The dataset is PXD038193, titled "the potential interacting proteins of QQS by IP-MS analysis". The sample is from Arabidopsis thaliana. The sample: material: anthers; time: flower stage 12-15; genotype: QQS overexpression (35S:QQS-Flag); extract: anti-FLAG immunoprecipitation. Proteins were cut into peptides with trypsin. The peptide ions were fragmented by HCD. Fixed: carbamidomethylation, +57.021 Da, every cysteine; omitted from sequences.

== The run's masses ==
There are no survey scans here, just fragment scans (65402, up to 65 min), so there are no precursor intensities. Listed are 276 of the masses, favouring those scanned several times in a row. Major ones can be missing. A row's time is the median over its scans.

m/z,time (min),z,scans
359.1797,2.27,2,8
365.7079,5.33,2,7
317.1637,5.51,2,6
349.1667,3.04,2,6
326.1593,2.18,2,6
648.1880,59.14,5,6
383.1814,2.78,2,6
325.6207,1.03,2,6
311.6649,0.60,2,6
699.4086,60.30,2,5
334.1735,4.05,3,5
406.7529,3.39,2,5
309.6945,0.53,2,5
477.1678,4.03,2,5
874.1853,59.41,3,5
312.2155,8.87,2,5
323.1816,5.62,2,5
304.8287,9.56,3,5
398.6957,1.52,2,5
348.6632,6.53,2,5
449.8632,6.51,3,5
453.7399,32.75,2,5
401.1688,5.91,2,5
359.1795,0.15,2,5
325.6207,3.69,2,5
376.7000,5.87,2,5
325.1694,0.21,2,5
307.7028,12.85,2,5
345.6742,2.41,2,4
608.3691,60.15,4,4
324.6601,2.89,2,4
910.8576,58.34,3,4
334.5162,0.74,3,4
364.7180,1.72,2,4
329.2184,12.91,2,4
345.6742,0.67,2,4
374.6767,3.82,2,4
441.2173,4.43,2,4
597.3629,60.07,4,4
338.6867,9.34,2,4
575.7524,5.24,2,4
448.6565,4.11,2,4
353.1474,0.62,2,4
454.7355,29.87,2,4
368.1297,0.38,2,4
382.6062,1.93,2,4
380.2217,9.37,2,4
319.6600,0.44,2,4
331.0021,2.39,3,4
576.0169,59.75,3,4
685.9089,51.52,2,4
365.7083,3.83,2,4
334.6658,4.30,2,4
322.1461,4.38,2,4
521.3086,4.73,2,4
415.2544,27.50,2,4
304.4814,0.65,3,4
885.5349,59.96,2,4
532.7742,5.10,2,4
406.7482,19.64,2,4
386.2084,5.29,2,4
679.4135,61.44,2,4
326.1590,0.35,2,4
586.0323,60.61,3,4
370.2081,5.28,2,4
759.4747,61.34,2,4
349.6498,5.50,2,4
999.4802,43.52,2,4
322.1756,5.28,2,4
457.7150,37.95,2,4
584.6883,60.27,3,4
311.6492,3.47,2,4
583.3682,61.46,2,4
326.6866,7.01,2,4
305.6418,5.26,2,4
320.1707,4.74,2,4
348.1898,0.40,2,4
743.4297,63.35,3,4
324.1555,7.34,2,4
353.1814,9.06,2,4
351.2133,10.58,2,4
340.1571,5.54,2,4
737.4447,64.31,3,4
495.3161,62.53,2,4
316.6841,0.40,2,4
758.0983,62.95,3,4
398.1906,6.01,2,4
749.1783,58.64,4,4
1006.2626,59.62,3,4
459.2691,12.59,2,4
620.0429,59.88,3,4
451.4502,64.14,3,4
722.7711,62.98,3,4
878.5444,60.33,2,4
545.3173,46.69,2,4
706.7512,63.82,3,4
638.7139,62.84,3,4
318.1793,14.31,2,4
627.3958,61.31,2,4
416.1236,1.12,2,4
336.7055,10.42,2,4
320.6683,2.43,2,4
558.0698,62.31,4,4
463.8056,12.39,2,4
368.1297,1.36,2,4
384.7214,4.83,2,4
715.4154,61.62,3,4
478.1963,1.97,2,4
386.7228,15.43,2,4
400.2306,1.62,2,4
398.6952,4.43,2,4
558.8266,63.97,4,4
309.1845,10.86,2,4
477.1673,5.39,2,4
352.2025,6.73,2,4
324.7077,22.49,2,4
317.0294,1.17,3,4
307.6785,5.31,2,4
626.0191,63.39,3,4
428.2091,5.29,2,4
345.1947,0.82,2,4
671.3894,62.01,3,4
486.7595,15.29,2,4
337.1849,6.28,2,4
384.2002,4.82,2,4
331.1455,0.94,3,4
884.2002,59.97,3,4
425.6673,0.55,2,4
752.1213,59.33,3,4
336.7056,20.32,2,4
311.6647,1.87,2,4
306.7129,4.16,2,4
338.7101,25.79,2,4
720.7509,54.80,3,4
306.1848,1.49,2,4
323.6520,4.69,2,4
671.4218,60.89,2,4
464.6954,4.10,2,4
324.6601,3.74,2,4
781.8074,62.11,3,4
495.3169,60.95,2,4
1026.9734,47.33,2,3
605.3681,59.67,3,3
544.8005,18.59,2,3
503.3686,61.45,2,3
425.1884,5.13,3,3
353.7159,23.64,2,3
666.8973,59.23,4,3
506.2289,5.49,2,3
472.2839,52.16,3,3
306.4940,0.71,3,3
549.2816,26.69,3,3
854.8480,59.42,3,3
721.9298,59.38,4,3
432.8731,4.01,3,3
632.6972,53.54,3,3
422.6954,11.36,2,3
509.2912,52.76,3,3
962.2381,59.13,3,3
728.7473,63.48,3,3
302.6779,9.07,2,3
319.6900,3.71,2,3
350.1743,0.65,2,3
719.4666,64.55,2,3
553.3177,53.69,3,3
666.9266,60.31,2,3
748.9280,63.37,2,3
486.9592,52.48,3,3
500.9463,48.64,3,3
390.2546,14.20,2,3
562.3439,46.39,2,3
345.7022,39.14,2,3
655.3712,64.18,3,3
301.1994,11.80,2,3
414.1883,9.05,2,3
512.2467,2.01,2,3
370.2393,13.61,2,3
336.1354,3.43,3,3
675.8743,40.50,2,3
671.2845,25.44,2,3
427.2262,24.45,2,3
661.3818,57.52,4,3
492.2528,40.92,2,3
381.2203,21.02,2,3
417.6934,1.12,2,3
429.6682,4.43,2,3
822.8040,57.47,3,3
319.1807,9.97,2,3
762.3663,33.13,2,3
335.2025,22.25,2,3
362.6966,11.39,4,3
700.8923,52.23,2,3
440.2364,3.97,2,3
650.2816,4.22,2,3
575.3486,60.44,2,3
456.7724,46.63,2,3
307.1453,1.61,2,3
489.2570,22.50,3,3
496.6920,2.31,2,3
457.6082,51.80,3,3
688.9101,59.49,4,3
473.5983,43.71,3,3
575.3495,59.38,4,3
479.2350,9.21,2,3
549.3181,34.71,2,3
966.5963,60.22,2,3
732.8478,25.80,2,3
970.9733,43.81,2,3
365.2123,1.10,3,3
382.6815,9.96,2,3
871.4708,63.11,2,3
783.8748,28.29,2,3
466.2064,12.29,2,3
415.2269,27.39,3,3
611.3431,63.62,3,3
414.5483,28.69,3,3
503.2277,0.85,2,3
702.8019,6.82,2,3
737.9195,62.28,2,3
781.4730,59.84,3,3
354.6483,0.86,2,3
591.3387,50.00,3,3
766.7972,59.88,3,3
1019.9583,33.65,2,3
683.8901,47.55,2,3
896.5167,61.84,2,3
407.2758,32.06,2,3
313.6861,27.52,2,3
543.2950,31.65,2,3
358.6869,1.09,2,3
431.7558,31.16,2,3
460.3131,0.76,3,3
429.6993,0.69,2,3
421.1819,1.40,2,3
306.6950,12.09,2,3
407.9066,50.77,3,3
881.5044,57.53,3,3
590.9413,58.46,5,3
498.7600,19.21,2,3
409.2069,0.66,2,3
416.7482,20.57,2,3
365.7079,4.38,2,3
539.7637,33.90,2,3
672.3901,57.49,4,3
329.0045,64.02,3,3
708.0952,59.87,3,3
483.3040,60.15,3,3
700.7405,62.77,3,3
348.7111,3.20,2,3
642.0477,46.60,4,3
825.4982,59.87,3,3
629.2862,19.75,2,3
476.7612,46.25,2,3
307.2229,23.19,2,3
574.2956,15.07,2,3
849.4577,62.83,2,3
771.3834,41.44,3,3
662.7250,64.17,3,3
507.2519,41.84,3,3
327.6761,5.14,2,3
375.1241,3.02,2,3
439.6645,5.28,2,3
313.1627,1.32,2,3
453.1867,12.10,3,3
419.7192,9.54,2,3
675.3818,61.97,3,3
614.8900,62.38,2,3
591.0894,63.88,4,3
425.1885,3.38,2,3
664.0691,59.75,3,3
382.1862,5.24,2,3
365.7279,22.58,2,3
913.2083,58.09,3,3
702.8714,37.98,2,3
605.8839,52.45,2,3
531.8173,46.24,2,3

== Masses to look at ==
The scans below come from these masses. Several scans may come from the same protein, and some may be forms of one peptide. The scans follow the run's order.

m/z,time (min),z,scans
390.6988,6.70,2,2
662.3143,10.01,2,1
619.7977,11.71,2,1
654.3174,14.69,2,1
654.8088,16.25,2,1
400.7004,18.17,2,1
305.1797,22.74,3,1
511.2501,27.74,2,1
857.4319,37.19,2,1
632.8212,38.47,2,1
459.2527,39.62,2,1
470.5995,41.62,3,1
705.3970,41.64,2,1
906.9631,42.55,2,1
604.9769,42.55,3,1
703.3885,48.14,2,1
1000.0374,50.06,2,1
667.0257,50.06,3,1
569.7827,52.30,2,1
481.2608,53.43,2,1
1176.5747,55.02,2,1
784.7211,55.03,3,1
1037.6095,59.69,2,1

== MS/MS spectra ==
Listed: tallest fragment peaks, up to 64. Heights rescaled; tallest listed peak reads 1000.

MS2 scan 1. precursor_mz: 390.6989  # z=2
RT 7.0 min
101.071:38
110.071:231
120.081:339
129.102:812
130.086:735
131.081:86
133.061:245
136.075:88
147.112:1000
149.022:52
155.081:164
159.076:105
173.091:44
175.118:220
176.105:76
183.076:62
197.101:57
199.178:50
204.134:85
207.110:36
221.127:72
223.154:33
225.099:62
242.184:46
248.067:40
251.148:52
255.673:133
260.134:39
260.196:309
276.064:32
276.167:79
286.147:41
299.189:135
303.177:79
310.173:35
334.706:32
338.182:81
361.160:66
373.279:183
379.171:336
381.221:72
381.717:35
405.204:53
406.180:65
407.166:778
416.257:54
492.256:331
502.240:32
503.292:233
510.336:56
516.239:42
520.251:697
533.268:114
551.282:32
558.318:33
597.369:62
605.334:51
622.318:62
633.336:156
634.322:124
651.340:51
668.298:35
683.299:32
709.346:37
Explained peaks: y1 +K at 147.112; y2 +G at 204.134; y5 +M(ox)SL at 551.282; y6 +A at 622.318; y7 +S at 709.346; b2 +AS at 159.076; y1-H2O at 129.102; y1-NH3 at 130.086; y5-H2O at 533.268; y6-CH4SO at 558.318; a2 at 131.081
Peptide: ASAM(ox)SLGK
P(correct): 99%

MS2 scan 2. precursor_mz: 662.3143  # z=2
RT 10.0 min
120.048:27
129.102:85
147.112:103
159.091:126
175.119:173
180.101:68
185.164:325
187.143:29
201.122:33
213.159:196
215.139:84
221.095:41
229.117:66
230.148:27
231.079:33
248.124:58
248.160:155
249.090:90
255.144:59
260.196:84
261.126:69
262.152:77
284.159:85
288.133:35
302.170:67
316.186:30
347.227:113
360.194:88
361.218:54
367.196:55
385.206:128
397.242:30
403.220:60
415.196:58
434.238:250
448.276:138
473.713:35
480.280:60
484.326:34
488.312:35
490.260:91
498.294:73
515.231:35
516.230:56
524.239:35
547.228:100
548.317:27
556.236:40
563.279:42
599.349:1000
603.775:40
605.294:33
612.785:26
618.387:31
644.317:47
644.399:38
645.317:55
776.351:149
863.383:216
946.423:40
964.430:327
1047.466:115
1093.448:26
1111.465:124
Explained peaks: y1 +R at 175.119; y2 +S at 262.152; y3 +V at 361.218; y4 +E at 490.260; y7 +NGD at 776.351; y8 +S at 863.383; y9 +T at 964.430; y10 +M(ox) at 1111.465; y10++ at 556.236; b2 +VL at 213.159; b3 +M(ox) at 360.194; y9-H2O at 946.423; y9-H2O++ at 473.713; y10-CH4SO at 1047.466; y10-H2O at 1093.448; y10-CH4SO++ at 524.239; y10-H2O++ at 547.228; y11-H2O++ at 603.775; b4-CH4SO at 397.242; a2 at 185.164
Peptide: VLM(ox)TSNGDEVSR
P(correct): 99%

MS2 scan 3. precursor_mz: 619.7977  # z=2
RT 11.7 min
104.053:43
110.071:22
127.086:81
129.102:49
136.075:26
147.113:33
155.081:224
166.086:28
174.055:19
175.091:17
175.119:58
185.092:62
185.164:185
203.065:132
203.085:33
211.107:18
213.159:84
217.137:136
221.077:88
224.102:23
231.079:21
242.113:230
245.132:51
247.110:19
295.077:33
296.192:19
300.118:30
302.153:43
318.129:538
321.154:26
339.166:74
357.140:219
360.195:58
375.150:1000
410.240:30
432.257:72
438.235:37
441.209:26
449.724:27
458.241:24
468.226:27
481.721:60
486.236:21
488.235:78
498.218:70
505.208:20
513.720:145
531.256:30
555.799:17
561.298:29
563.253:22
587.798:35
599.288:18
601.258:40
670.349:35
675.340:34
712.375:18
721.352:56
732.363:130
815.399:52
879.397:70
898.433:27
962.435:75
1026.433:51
Explained peaks: y1 +R at 175.119; y4 +GSL at 432.257; y5 +E at 561.298; y6 +N at 675.340; y7 +G at 732.363; y8 +M(ox) at 879.397; y9 +M(ox) at 1026.433; y9++ at 513.720; y10++ +V at 563.253; b2 +LV at 213.159; b3 +M(ox) at 360.195; y8-CH4SO at 815.399; y9-CH4SO at 962.435; y9-CH4SO++ at 481.721; y9-NH3++ at 505.208; y10-CH4SO++ at 531.256; a2 at 185.164; precursor-CH4SO++ at 587.798; imm(M) at 104.053
Peptide: LVM(ox)M(ox)GNEGSLR
P(correct): 99%

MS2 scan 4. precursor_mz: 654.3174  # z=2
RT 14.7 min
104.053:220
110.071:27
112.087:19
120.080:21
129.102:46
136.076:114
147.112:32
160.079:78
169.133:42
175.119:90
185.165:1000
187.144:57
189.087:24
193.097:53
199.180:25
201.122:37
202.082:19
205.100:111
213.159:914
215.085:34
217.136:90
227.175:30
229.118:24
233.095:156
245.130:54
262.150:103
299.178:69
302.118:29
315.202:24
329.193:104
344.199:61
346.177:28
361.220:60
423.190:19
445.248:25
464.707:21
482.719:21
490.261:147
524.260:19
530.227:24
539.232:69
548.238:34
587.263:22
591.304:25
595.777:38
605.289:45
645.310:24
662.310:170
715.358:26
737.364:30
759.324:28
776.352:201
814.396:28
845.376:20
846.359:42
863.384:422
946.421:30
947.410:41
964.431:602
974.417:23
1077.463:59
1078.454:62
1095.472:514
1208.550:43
Against scan 2, this peptide measures about 15.99 Da lighter. Recurring here: scan 2's b2, y1, y2, y3, y4, y7, y8 and y9. Shifted by that mass, divided by the ion's charge: that scan's b3 to 344.199, y10 to 1095.472, y10++ to 548.238.
Explained peaks: y1 +R at 175.119; y2 +S at 262.150; y3 +V at 361.220; y4 +E at 490.261; y5 +D at 605.289; y6 +G at 662.310; y7 +N at 776.352; y8 +S at 863.384; y9 +T at 964.431; y9++ at 482.719; y10 +M at 1095.472; y10++ at 548.238; y11 +L at 1208.550; b2 +VL at 213.159; b3 +M at 344.199; b4 +T at 445.248; b9 at 947.410; y7-NH3 at 759.324; y8-H2O at 845.376; y8-NH3 at 846.359; y8-H2O++ at 423.190; y9-H2O at 946.421; y10-H2O at 1077.463; y10-NH3 at 1078.454; y10-H2O++ at 539.232; y11-H2O++ at 595.777; a2 at 185.165; precursor-H2O++ at 645.310; TS internal at 189.087; EV-CO internal at 201.122; SN internal at 202.082; MT-CO internal at 205.100; MT-H2O internal at 215.085; LM-CO internal at 217.136; EV internal at 229.118; MT internal at 233.095; LM internal at 245.130; LMT internal at 346.177; imm(M) at 104.053; imm(R-NH3) at 112.087
Peptide: VLMTSNGDEVSR
P(correct): 99%

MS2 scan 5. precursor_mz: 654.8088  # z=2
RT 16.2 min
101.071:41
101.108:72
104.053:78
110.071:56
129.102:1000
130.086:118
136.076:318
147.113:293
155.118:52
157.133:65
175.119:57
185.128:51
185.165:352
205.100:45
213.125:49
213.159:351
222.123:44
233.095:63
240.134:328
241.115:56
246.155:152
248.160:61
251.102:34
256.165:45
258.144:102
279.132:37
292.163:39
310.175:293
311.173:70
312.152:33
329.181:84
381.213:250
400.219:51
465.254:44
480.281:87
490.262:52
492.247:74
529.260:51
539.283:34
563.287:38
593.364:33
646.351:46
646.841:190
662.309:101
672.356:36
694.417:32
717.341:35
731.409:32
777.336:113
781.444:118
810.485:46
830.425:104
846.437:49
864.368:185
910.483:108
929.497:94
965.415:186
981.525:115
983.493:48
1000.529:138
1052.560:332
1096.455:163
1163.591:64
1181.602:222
Relative to scan 4, the neutral mass is about 0.98 Da heavier. Recurring here: that scan's b2, y1, y4 and y6. Moved by the same mass: that scan's y7 to 777.336, y8 to 864.368, y9 to 965.415, y10 to 1096.455.
Explained peaks: y1 +R at 175.119; y4 +EVS at 490.262; y6 +GD at 662.309; y7 +N(deam) at 777.336; y8 +S at 864.368; y9 +T at 965.415; y10 +M at 1096.455; b2 +VL at 213.159; a2 at 185.165; imm(M) at 104.053
Peptide: VLMTSN(deam)GDEVSR
P(correct): 99%

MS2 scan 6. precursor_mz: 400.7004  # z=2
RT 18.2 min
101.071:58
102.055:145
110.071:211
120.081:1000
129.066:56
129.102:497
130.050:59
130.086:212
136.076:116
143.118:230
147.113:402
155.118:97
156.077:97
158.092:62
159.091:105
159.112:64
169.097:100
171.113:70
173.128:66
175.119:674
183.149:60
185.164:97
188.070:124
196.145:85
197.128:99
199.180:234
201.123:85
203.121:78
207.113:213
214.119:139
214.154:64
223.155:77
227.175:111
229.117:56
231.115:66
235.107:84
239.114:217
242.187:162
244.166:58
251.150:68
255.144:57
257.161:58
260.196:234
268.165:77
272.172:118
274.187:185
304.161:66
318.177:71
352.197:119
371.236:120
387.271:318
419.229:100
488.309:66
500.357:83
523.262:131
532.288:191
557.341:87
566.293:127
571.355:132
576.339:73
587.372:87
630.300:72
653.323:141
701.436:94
Explained peaks: y1 +K at 147.113; y4 +ANS at 419.229; y5 +F at 566.293; y6 +S at 653.323; b2 +FS at 235.107; y1-H2O at 129.102; y1-NH3 at 130.086; a2 at 207.113; imm(F) at 120.081
Peptide: FSFANSK
P(correct): 35%
Runners-up: FSFTGNK (prob. 30%); something else (prob. 35%)
More than one peptide fits the precursor and some of the fragments.

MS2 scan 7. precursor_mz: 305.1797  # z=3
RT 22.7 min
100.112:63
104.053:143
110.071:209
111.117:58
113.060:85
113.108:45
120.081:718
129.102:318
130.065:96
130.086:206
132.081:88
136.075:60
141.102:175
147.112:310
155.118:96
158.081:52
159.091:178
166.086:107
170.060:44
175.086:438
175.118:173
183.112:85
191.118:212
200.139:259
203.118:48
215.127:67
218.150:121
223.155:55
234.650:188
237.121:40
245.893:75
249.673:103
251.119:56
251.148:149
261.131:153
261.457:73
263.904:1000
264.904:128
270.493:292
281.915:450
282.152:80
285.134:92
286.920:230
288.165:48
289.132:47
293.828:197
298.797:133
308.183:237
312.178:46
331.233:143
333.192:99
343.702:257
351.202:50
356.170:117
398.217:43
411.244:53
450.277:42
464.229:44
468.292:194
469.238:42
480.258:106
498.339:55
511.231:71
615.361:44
Explained peaks: y1 +K at 147.112; y2 +A at 218.150; y3 +L at 331.233; y4 +H at 468.292; y4++ at 234.650; y5 +F at 615.361; y5++ at 308.183; y6++ +A at 343.702; y1-H2O at 129.102; y1-NH3 at 130.086; a2 at 200.139; AFH internal at 356.170; FHL internal at 398.217; imm(H) at 110.071; imm(F) at 120.081
Peptide: NIAFHLAK
P(correct): 99%

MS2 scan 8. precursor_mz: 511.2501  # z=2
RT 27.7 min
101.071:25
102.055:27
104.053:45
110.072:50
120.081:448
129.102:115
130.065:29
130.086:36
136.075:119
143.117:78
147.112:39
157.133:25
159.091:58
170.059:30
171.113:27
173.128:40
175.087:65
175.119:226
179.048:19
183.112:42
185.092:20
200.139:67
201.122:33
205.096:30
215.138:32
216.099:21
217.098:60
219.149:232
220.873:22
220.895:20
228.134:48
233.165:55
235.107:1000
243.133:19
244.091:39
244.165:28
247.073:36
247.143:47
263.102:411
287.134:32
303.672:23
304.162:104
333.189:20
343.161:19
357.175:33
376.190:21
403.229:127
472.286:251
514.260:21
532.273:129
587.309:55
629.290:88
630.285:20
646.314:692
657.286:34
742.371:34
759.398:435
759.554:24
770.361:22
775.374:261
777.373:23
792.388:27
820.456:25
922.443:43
Explained peaks: y1 +R at 175.119; y2 +E at 304.162; y3 +V at 403.229; y4 +E at 532.273; y5 +N at 646.314; y6 +I at 759.398; b2 +DF at 263.102; b3 +I at 376.190; y2-NH3 at 287.134; y4-H2O at 514.260; y5-NH3 at 629.290; y6-NH3 at 742.371; a2 at 235.107; IN-CO internal at 200.139; NE-CO internal at 216.099; IN internal at 228.134; NE internal at 244.091; NEV internal at 343.161; INE internal at 357.175; imm(E) at 102.055; imm(F) at 120.081
Peptide: DFINEVER
P(correct): 99%

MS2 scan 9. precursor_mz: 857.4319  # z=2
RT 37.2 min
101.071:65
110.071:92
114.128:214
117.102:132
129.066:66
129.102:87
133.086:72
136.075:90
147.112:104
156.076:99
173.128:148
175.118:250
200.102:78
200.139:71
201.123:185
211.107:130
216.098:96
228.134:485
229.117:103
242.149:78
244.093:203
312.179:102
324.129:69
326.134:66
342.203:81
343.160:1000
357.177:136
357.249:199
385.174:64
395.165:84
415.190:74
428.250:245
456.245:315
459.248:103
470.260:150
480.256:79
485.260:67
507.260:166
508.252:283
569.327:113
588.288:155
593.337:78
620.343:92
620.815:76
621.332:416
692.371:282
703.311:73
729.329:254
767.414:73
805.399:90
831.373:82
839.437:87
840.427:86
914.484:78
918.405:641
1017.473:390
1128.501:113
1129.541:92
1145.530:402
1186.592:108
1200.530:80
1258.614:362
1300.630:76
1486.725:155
Explained peaks: y1 +R at 175.118; y2 +H at 312.179; y3 +F at 459.248; y4 +E at 588.288; y5 +D at 703.311; y6 +Q at 831.373; y7 +S at 918.405; y8 +V at 1017.473; y9 +Q at 1145.530; y10 +L at 1258.614; y12 +DI at 1486.725; b2 +VQ at 228.134; b3 +D at 343.160; b4 +I at 456.245; b5 +L at 569.327; y9-NH3 at 1128.501; b2-NH3 at 211.107; b3-NH3 at 326.134; a2 at 200.139; a4 at 428.250; DI-CO internal at 201.123; SQ internal at 216.098; DI internal at 229.117; LQ internal at 242.149; QD internal at 244.093; DIL internal at 342.203; QDI internal at 357.177; QDIL internal at 470.260; imm(Q) at 101.071; imm(H) at 110.071
Peptide: VQDILQVSQDEFHR
P(correct): 99%

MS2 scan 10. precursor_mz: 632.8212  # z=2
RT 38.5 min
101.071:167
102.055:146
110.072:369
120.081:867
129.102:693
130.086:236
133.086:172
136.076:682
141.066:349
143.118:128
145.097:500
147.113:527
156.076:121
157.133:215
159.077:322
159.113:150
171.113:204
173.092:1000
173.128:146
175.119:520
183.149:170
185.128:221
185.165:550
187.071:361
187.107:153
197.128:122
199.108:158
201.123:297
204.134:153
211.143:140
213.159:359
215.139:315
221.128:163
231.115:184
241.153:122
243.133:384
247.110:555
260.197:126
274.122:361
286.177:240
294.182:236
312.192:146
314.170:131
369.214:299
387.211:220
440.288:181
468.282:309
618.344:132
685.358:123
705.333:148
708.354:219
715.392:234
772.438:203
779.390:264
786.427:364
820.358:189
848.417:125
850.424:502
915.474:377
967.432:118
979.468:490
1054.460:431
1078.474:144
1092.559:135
Explained peaks: y1 +R at 175.119; y5 at 708.354; y6 +A at 779.390; y7 +A at 850.424; y8 +E at 979.468; y9 +I at 1092.559; b2 +TA at 173.092; b3 +I at 286.177; y6-CH4SO at 715.392; y7-CH4SO at 786.427; y8-CH4SO at 915.474; a2 at 145.097; AIE internal at 314.170; imm(E) at 102.055
Peptide: TAIEAACM(ox)LLR
P(correct): 99%

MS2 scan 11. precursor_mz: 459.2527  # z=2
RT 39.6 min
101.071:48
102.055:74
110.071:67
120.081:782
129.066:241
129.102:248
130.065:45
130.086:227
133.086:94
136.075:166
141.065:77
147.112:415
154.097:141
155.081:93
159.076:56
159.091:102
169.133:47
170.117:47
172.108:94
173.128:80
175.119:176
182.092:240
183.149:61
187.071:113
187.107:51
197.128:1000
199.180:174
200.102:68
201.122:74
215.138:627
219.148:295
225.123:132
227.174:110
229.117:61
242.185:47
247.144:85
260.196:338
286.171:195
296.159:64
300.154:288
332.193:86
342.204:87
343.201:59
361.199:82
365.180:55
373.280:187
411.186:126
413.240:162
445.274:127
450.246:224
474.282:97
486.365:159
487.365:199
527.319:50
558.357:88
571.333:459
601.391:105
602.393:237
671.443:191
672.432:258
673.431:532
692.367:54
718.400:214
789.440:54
Explained peaks: y1 +R at 175.119; y2 +W at 361.199; y3 +L at 474.282; y4 +P at 571.333; y4++ at 286.171; y5 +F at 718.400; y6 +A at 789.440; b2 +QA at 200.102; b2-H2O at 182.092; a1 at 101.071; a2 at 172.108; precursor-H2O++ at 450.246; imm(F) at 120.081; imm(W) at 159.091
Peptide: QAFPLWR
P(correct): 99%

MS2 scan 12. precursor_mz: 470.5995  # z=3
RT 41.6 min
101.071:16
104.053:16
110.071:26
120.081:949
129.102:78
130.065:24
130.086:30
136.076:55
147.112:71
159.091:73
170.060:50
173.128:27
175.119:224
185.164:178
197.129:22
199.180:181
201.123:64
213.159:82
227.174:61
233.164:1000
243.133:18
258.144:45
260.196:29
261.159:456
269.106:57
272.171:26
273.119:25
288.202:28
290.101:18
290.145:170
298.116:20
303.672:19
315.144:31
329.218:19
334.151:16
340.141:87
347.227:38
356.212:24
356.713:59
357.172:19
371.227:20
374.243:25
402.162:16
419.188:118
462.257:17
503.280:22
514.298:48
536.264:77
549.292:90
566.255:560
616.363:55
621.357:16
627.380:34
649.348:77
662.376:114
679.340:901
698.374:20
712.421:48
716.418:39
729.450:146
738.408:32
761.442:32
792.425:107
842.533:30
Explained peaks: y1 +K at 147.112; y2 +L at 260.196; y3 +S at 347.227; y4 +D at 462.257; y5 +S at 549.292; y6 +L at 662.376; y7 +V at 761.442; b2 +MH at 269.106; b3 +A at 340.141; b5 +PV at 536.264; b6 +L at 649.348; y1-H2O at 129.102; y1-NH3 at 130.086; y3-H2O at 329.218; b4-H2O at 419.188; a6 at 621.357; imm(M) at 104.053; imm(H) at 110.071
Peptide: MHAPVLVLSDSLK
P(correct): 90%
Likely interfering peptide: FLIFEDR (2+), giving y1 at 175.119; b2 at 261.159; y2 at 290.145; b3 at 374.243; y4 at 566.255; y5 at 679.340; y6 at 792.425

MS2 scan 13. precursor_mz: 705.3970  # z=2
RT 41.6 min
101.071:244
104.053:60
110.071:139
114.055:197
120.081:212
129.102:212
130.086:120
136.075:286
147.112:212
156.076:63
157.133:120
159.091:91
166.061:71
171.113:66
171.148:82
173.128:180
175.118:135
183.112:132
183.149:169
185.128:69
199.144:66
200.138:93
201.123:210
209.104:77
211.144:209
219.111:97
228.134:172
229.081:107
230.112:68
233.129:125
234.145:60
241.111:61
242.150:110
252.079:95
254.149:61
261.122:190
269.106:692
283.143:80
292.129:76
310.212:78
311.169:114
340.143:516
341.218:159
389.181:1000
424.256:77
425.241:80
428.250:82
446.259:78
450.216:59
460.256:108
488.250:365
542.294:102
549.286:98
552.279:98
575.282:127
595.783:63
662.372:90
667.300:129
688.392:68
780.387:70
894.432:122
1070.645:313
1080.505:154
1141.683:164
The same neutral mass as scan 12, in a different charge state and at about the same time. Shared peaks include scan 12's b2, b3, y1, y5 and y6.
Explained peaks: y1 +K at 147.112; y5 at 549.286; y6 +L at 662.372; y10 at 1070.645; y11 +A at 1141.683; b2 +MH at 269.106; b3 +A at 340.143; y1-H2O at 129.102; y1-NH3 at 130.086; a2 at 241.111; PVL internal at 310.212; imm(M) at 104.053; imm(H) at 110.071
Peptide: MHAPVLVLSDSLK
P(correct): 90%
Likely interfering peptide: VTQWNLDFTER (2+), giving y1 at 175.118; b2 at 201.123; y4 at 552.279; y5 at 667.300; y6 at 780.387; y7 at 894.432; y8 at 1080.505

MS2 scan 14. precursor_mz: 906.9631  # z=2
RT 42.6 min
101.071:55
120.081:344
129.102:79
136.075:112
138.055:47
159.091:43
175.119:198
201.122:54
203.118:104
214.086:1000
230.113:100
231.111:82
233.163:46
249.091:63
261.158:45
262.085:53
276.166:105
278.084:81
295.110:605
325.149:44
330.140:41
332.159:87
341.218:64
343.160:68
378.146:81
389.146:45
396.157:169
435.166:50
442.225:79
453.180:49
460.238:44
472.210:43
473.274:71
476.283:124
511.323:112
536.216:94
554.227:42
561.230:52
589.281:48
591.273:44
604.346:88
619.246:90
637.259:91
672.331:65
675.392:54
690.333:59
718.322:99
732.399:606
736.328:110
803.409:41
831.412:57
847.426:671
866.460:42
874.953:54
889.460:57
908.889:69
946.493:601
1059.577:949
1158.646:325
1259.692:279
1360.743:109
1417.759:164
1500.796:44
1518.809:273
Explained peaks: y1 +R at 175.119; y2 +T at 276.166; y4 +SL at 476.283; y5 +Q at 604.346; y7 +GA at 732.399; y8 +D at 847.426; y9 +V at 946.493; y10 +L at 1059.577; y11 +V at 1158.646; y12 +T at 1259.692; y13 +T at 1360.743; y14 +G at 1417.759; y15 +T at 1518.809; b2 +FM(ox) at 295.110; b3 +T at 396.157; b4 +G at 453.180; b5 +T at 554.227; y15-H2O at 1500.796; b2-CH4SO at 231.111; b3-CH4SO at 332.159; b3-H2O at 378.146; b4-H2O at 435.166; b5-H2O at 536.216; b6-CH4SO at 591.273; b6-H2O at 637.259; b7-H2O at 736.328; TV internal at 201.122; M(ox)T internal at 249.091; VDGA internal at 343.160; imm(Q) at 101.071; imm(F) at 120.081
Peptide: FM(ox)TGTTVLVDGAQSLTR
P(correct): 99%

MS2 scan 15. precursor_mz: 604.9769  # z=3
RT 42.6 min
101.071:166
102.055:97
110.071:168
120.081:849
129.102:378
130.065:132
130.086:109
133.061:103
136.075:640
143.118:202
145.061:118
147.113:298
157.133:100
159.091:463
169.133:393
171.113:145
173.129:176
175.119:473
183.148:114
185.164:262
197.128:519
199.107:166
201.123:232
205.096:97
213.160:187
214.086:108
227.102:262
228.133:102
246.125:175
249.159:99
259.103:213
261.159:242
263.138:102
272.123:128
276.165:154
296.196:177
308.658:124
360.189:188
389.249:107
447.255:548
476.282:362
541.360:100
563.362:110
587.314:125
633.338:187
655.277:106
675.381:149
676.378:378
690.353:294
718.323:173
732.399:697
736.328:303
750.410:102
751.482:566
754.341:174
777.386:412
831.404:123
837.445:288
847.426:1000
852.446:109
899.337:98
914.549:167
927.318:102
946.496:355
Same neutral mass as scan 14, at another charge and at about the same time. Shared peaks include scan 14's y1, y2, y4, y7, y8 and y9.
Explained peaks: y1 +R at 175.119; y2 +T at 276.165; y3 +L at 389.249; y4 +S at 476.282; y6 +AQ at 675.381; y7 +G at 732.399; y8 +D at 847.426; y9 +V at 946.496; b6 at 655.277; b7 +V at 754.341; y5-NH3 at 587.314; b7-H2O at 736.328; VDG internal at 272.123; imm(Q) at 101.071; imm(F) at 120.081
Peptide: FM(ox)TGTTVLVDGAQSLTR
P(correct): 99%

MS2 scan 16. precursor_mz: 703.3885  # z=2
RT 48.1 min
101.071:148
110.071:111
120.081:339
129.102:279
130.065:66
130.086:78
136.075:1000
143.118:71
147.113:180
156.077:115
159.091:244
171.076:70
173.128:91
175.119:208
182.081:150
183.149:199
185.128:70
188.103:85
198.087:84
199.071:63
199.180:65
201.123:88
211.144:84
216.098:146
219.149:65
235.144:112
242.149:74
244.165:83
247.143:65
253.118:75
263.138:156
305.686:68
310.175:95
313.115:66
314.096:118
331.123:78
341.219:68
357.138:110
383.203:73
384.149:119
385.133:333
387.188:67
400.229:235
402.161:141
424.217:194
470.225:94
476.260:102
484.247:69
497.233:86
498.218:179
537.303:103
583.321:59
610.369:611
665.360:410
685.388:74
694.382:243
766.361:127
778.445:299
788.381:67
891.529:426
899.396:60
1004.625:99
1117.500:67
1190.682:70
Explained peaks: y1 +K at 147.113; y2 +Y at 310.175; y4 +GG at 424.217; y5 +I at 537.303; y7 +GA at 665.360; y8 +L at 778.445; y9 +L at 891.529; y12 +DAI at 1190.682; b2 +QS at 216.098; b3 +D at 331.123; b4 +A at 402.161; y1-H2O at 129.102; y1-NH3 at 130.086; b2-H2O at 198.087; b2-NH3 at 199.071; b3-H2O at 313.115; b3-NH3 at 314.096; b4-H2O at 384.149; b4-NH3 at 385.133; b5-H2O at 497.233; b5-NH3 at 498.218; a1 at 101.071; a2 at 188.103; precursor-H2O++ at 694.382; AI internal at 185.128; LGA internal at 242.149; SDAI internal at 387.188; imm(Y) at 136.075
Peptide: QSDAILLGAIGGYK
P(correct): 99%

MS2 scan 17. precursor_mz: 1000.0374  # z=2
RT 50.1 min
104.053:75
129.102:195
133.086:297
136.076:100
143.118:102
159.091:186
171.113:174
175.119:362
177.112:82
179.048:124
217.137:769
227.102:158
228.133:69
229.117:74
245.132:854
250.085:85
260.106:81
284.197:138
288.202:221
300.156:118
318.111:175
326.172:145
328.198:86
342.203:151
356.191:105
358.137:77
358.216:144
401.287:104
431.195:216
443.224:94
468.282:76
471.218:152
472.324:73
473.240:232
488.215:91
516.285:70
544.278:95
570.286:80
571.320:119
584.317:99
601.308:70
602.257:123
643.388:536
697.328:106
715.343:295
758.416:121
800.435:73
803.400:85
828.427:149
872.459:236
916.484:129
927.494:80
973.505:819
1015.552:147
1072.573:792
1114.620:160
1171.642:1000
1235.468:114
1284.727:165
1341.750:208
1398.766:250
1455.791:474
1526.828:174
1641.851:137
Explained peaks: y1 +R at 175.119; y2 +L at 288.202; y3 +I at 401.287; y4 +A at 472.324; y6 +GN at 643.388; y7 +D at 758.416; y8 +N at 872.459; y9 +T at 973.505; y10 +V at 1072.573; y11 +V at 1171.642; y12 +I at 1284.727; y13 +G at 1341.750; y14 +G at 1398.766; y15 +G at 1455.791; y16 +A at 1526.828; y17 +D at 1641.851; b2 +ML at 245.132; b3 +L at 358.216; b4 +D at 473.240; b5 +A at 544.278; b8 +GGG at 715.343; b9 +I at 828.427; b10 +V at 927.494; b8-H2O at 697.328; a2 at 217.137; a5 at 516.285; a9 at 800.435; GI-CO internal at 143.118; GI internal at 171.113; GGI internal at 228.133; LD internal at 229.117; LDA internal at 300.156; LLD internal at 342.203; GNAI internal at 356.191; DGNA internal at 358.137; imm(M) at 104.053
Peptide: MLLDAGGGIVVTNDGNAILR
P(correct): 99%

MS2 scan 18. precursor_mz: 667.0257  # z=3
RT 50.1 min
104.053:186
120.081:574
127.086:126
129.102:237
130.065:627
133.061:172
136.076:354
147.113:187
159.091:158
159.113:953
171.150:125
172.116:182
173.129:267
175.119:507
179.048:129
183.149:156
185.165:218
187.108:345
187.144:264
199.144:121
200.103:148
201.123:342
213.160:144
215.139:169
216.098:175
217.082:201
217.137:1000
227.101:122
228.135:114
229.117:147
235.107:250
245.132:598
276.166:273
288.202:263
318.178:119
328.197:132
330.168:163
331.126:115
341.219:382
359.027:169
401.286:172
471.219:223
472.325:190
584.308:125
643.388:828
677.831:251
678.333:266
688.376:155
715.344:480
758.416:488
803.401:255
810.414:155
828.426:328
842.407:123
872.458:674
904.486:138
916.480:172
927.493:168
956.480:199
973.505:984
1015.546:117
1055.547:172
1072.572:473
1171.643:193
Same neutral mass as scan 17, at another charge and at about the same time. Recurring here: that scan's y3, y4, y6, y7, y8, y9, y10 and y11.
Explained peaks: y1 +R at 175.119; y2 +L at 288.202; y3 +I at 401.286; y4 +A at 472.325; y6 +GN at 643.388; y7 +D at 758.416; y8 +N at 872.458; y9 +T at 973.505; y10 +V at 1072.572; y11 +V at 1171.643; b2 +ML at 245.132; b8 at 715.344; b9 +I at 828.426; b10 +V at 927.493; y9-NH3 at 956.480; y10-NH3 at 1055.547; b9-H2O at 810.414; a2 at 217.137; VV-CO internal at 171.150; VT-CO internal at 173.129; IV-CO internal at 185.165; VV internal at 199.144; VT internal at 201.123; IV internal at 213.160; TN internal at 216.098; GGI internal at 228.135; LD internal at 229.117; TND internal at 331.126; imm(M) at 104.053
Peptide: MLLDAGGGIVVTNDGNAILR
P(correct): 99%

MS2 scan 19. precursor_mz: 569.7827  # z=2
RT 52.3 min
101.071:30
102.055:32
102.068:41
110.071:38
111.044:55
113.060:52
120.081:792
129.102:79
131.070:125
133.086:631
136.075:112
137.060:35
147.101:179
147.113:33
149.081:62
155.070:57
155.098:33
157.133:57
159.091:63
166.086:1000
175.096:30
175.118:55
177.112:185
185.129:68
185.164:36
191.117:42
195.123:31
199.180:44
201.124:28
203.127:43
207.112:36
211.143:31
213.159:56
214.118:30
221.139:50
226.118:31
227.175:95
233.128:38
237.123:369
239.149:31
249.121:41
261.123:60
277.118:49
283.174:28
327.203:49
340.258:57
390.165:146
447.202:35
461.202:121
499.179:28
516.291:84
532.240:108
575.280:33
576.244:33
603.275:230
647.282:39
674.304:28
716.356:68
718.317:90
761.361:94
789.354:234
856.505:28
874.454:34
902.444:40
Explained peaks: y1 +F at 166.086; y2 +A at 237.123; b3 +WPY at 447.202; b4 +E at 576.244; b5 +A at 647.282; b6 +A at 718.317; b7 +A at 789.354; b8 +I at 902.444; a7 at 761.361; AI-CO internal at 157.133; AI internal at 185.129; AAA internal at 214.118; PY-CO internal at 233.128; PY internal at 261.123; AAAI internal at 327.203; PYE internal at 390.165; PYEA internal at 461.202; PYEAA internal at 532.240; PYEAAA internal at 603.275; imm(E) at 102.055; imm(F) at 120.081; imm(Y) at 136.075; imm(W) at 159.091
Peptide: WPYEAAAIAF
P(correct): 99%

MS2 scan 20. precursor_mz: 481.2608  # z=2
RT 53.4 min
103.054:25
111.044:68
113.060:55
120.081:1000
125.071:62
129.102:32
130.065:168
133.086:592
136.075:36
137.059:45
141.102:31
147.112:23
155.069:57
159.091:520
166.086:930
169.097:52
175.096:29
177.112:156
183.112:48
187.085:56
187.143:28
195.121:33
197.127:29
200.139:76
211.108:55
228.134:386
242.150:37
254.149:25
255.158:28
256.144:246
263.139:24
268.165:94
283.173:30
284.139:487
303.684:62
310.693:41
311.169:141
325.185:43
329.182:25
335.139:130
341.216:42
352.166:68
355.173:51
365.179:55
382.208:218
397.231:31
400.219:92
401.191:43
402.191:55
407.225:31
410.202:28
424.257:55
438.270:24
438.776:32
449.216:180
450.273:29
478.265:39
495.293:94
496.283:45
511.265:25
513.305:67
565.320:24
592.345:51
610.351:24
Explained peaks: y1 +F at 166.086; y2 +W at 352.166; y3 +P at 449.216; b2 +IN at 228.134; b3 +L at 341.216; b5 +TA at 513.305; b6 +P at 610.351; b2-NH3 at 211.108; b4-H2O at 424.257; b5-H2O at 495.293; b5-NH3 at 496.283; b6-H2O at 592.345; a2 at 200.139; AP-CO internal at 141.102; AP internal at 169.097; PW-CO internal at 256.144; PW internal at 284.139; NLT-H2O internal at 311.169; NLT internal at 329.182; APW internal at 355.173; NLTA internal at 400.219; imm(F) at 120.081; imm(W) at 159.091
Peptide: INLTAPWF
P(correct): 95%

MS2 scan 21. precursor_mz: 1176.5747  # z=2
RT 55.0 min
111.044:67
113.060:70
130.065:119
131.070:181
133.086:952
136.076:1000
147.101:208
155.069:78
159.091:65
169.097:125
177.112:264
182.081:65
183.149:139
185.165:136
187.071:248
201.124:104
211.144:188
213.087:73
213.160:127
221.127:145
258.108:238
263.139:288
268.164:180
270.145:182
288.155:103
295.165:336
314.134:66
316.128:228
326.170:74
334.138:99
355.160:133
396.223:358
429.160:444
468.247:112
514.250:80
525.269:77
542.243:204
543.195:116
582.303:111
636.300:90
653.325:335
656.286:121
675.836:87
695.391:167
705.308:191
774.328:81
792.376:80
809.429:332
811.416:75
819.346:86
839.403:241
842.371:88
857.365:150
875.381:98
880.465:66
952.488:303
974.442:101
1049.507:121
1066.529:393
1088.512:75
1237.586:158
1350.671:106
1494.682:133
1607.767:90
Explained peaks: y1 +Y at 182.081; y2 +I at 295.165; b2 +DA at 187.071; b3 +A at 258.108; b4 +P at 355.160; b5 +L at 468.247; b6 +G at 525.269; b7 +Q at 653.325; b8 +W at 839.403; b9 +L at 952.488; b10 +N at 1066.529; b14 at 1494.682; b15 +L at 1607.767; b7-NH3 at 636.300; b10-NH3 at 1049.507; PLG internal at 268.164; STV-H2O internal at 270.145; STV internal at 288.155; PDT internal at 314.134; PLGQ internal at 396.223; PDTD internal at 429.160; PDTDL internal at 542.243; PLGQW internal at 582.303; PLGQWL internal at 695.391; PDTDLY internal at 705.308; imm(Y) at 136.076; imm(W) at 159.091
Peptide: DAAPLGQWLNPDTDLYSTVIY
P(correct): 99%

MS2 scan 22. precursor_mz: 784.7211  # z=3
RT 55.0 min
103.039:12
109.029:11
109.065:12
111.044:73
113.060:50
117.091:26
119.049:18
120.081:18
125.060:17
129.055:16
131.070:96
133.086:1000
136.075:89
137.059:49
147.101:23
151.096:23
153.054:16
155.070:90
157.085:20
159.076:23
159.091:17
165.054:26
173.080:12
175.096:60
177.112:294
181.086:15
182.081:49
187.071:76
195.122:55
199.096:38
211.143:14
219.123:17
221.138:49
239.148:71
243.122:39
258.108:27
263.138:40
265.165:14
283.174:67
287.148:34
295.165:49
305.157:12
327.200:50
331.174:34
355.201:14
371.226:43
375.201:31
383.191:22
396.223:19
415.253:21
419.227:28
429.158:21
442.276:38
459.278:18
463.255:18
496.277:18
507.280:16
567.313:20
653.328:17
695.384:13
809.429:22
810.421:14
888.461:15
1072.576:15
Same neutral mass as scan 21, in a different charge state and at about the same time. The peaks in common include scan 21's b2, b3, b7, y1 and y2.
Explained peaks: y1 +Y at 182.081; y2 +I at 295.165; b2 +DA at 187.071; b3 +A at 258.108; b7 at 653.328; a2 at 159.076; imm(Y) at 136.075; imm(W) at 159.091
Peptide: DAAPLGQWLNPDTDLYSTVIY
P(correct): 70%
Runners-up: something else (prob. 30%)

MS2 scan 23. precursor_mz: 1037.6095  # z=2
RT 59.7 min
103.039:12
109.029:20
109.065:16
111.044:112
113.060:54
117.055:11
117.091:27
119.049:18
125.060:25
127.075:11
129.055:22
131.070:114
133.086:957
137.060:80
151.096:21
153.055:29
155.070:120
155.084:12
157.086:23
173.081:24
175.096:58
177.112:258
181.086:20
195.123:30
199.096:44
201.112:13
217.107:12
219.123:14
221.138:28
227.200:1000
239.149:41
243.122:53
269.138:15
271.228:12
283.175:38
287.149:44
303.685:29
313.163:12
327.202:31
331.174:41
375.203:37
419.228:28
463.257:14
Explained peaks: nothing assigned
Peptide: unassigned

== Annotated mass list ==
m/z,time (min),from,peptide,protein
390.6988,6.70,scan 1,ASAM(ox)SLGK,F28J7.36
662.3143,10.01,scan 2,VLM(ox)TSNGDEVSR,F28J7.36
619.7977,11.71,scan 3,LVM(ox)M(ox)GNEGSLR,F28J7.36
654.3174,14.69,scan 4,VLMTSNGDEVSR,F28J7.36
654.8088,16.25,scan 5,VLMTSN(deam)GDEVSR,F28J7.36
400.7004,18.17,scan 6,FSFANSK (only a guess),-
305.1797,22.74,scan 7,NIAFHLAK,F28J7.36
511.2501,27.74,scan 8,DFINEVER,CCT3
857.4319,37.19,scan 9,VQDILQVSQDEFHR,F28J7.36
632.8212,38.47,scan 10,TAIEAACM(ox)LLR,CCT3
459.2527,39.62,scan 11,QAFPLWR,ALDH6B2
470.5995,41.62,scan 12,MHAPVLVLSDSLK,CCT3
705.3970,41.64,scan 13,MHAPVLVLSDSLK,CCT3
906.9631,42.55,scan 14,FM(ox)TGTTVLVDGAQSLTR,F28J7.36
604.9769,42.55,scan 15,FM(ox)TGTTVLVDGAQSLTR,F28J7.36
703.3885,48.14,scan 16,QSDAILLGAIGGYK,IMDH3
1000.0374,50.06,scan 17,MLLDAGGGIVVTNDGNAILR,CCT3
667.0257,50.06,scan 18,MLLDAGGGIVVTNDGNAILR,CCT3
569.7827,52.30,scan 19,WPYEAAAIAF,CCT3
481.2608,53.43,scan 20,INLTAPWF,F28J7.36
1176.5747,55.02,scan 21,DAAPLGQWLNPDTDLYSTVIY,F28J7.36
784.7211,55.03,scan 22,DAAPLGQWLNPDTDLYSTVIY (uncertain),"F28J7.36, if the peptide is right"
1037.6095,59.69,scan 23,no label,-

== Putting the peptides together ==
- Scans 1, 2, 3, 4, 5, 7, 9, 14, 15, 20 and 21: 8 peptides of F28J7.36 protein (F28J7.36, Q9SGI2). These scans cover residues 8-27, 32-42, 130-143, 147-154, 205-212, 245-265 and 273-289 of its 296 residues. Scan 22 may belong here too.
- Scans 8, 10, 12, 13, 17, 18 and 19: 5 peptides of T-complex protein 1 subunit gamma (CCT3, Q84WV1). These scans cover residues 1-13, 47-66, 382-389, 435-444 and 508-518 of its 555 residues.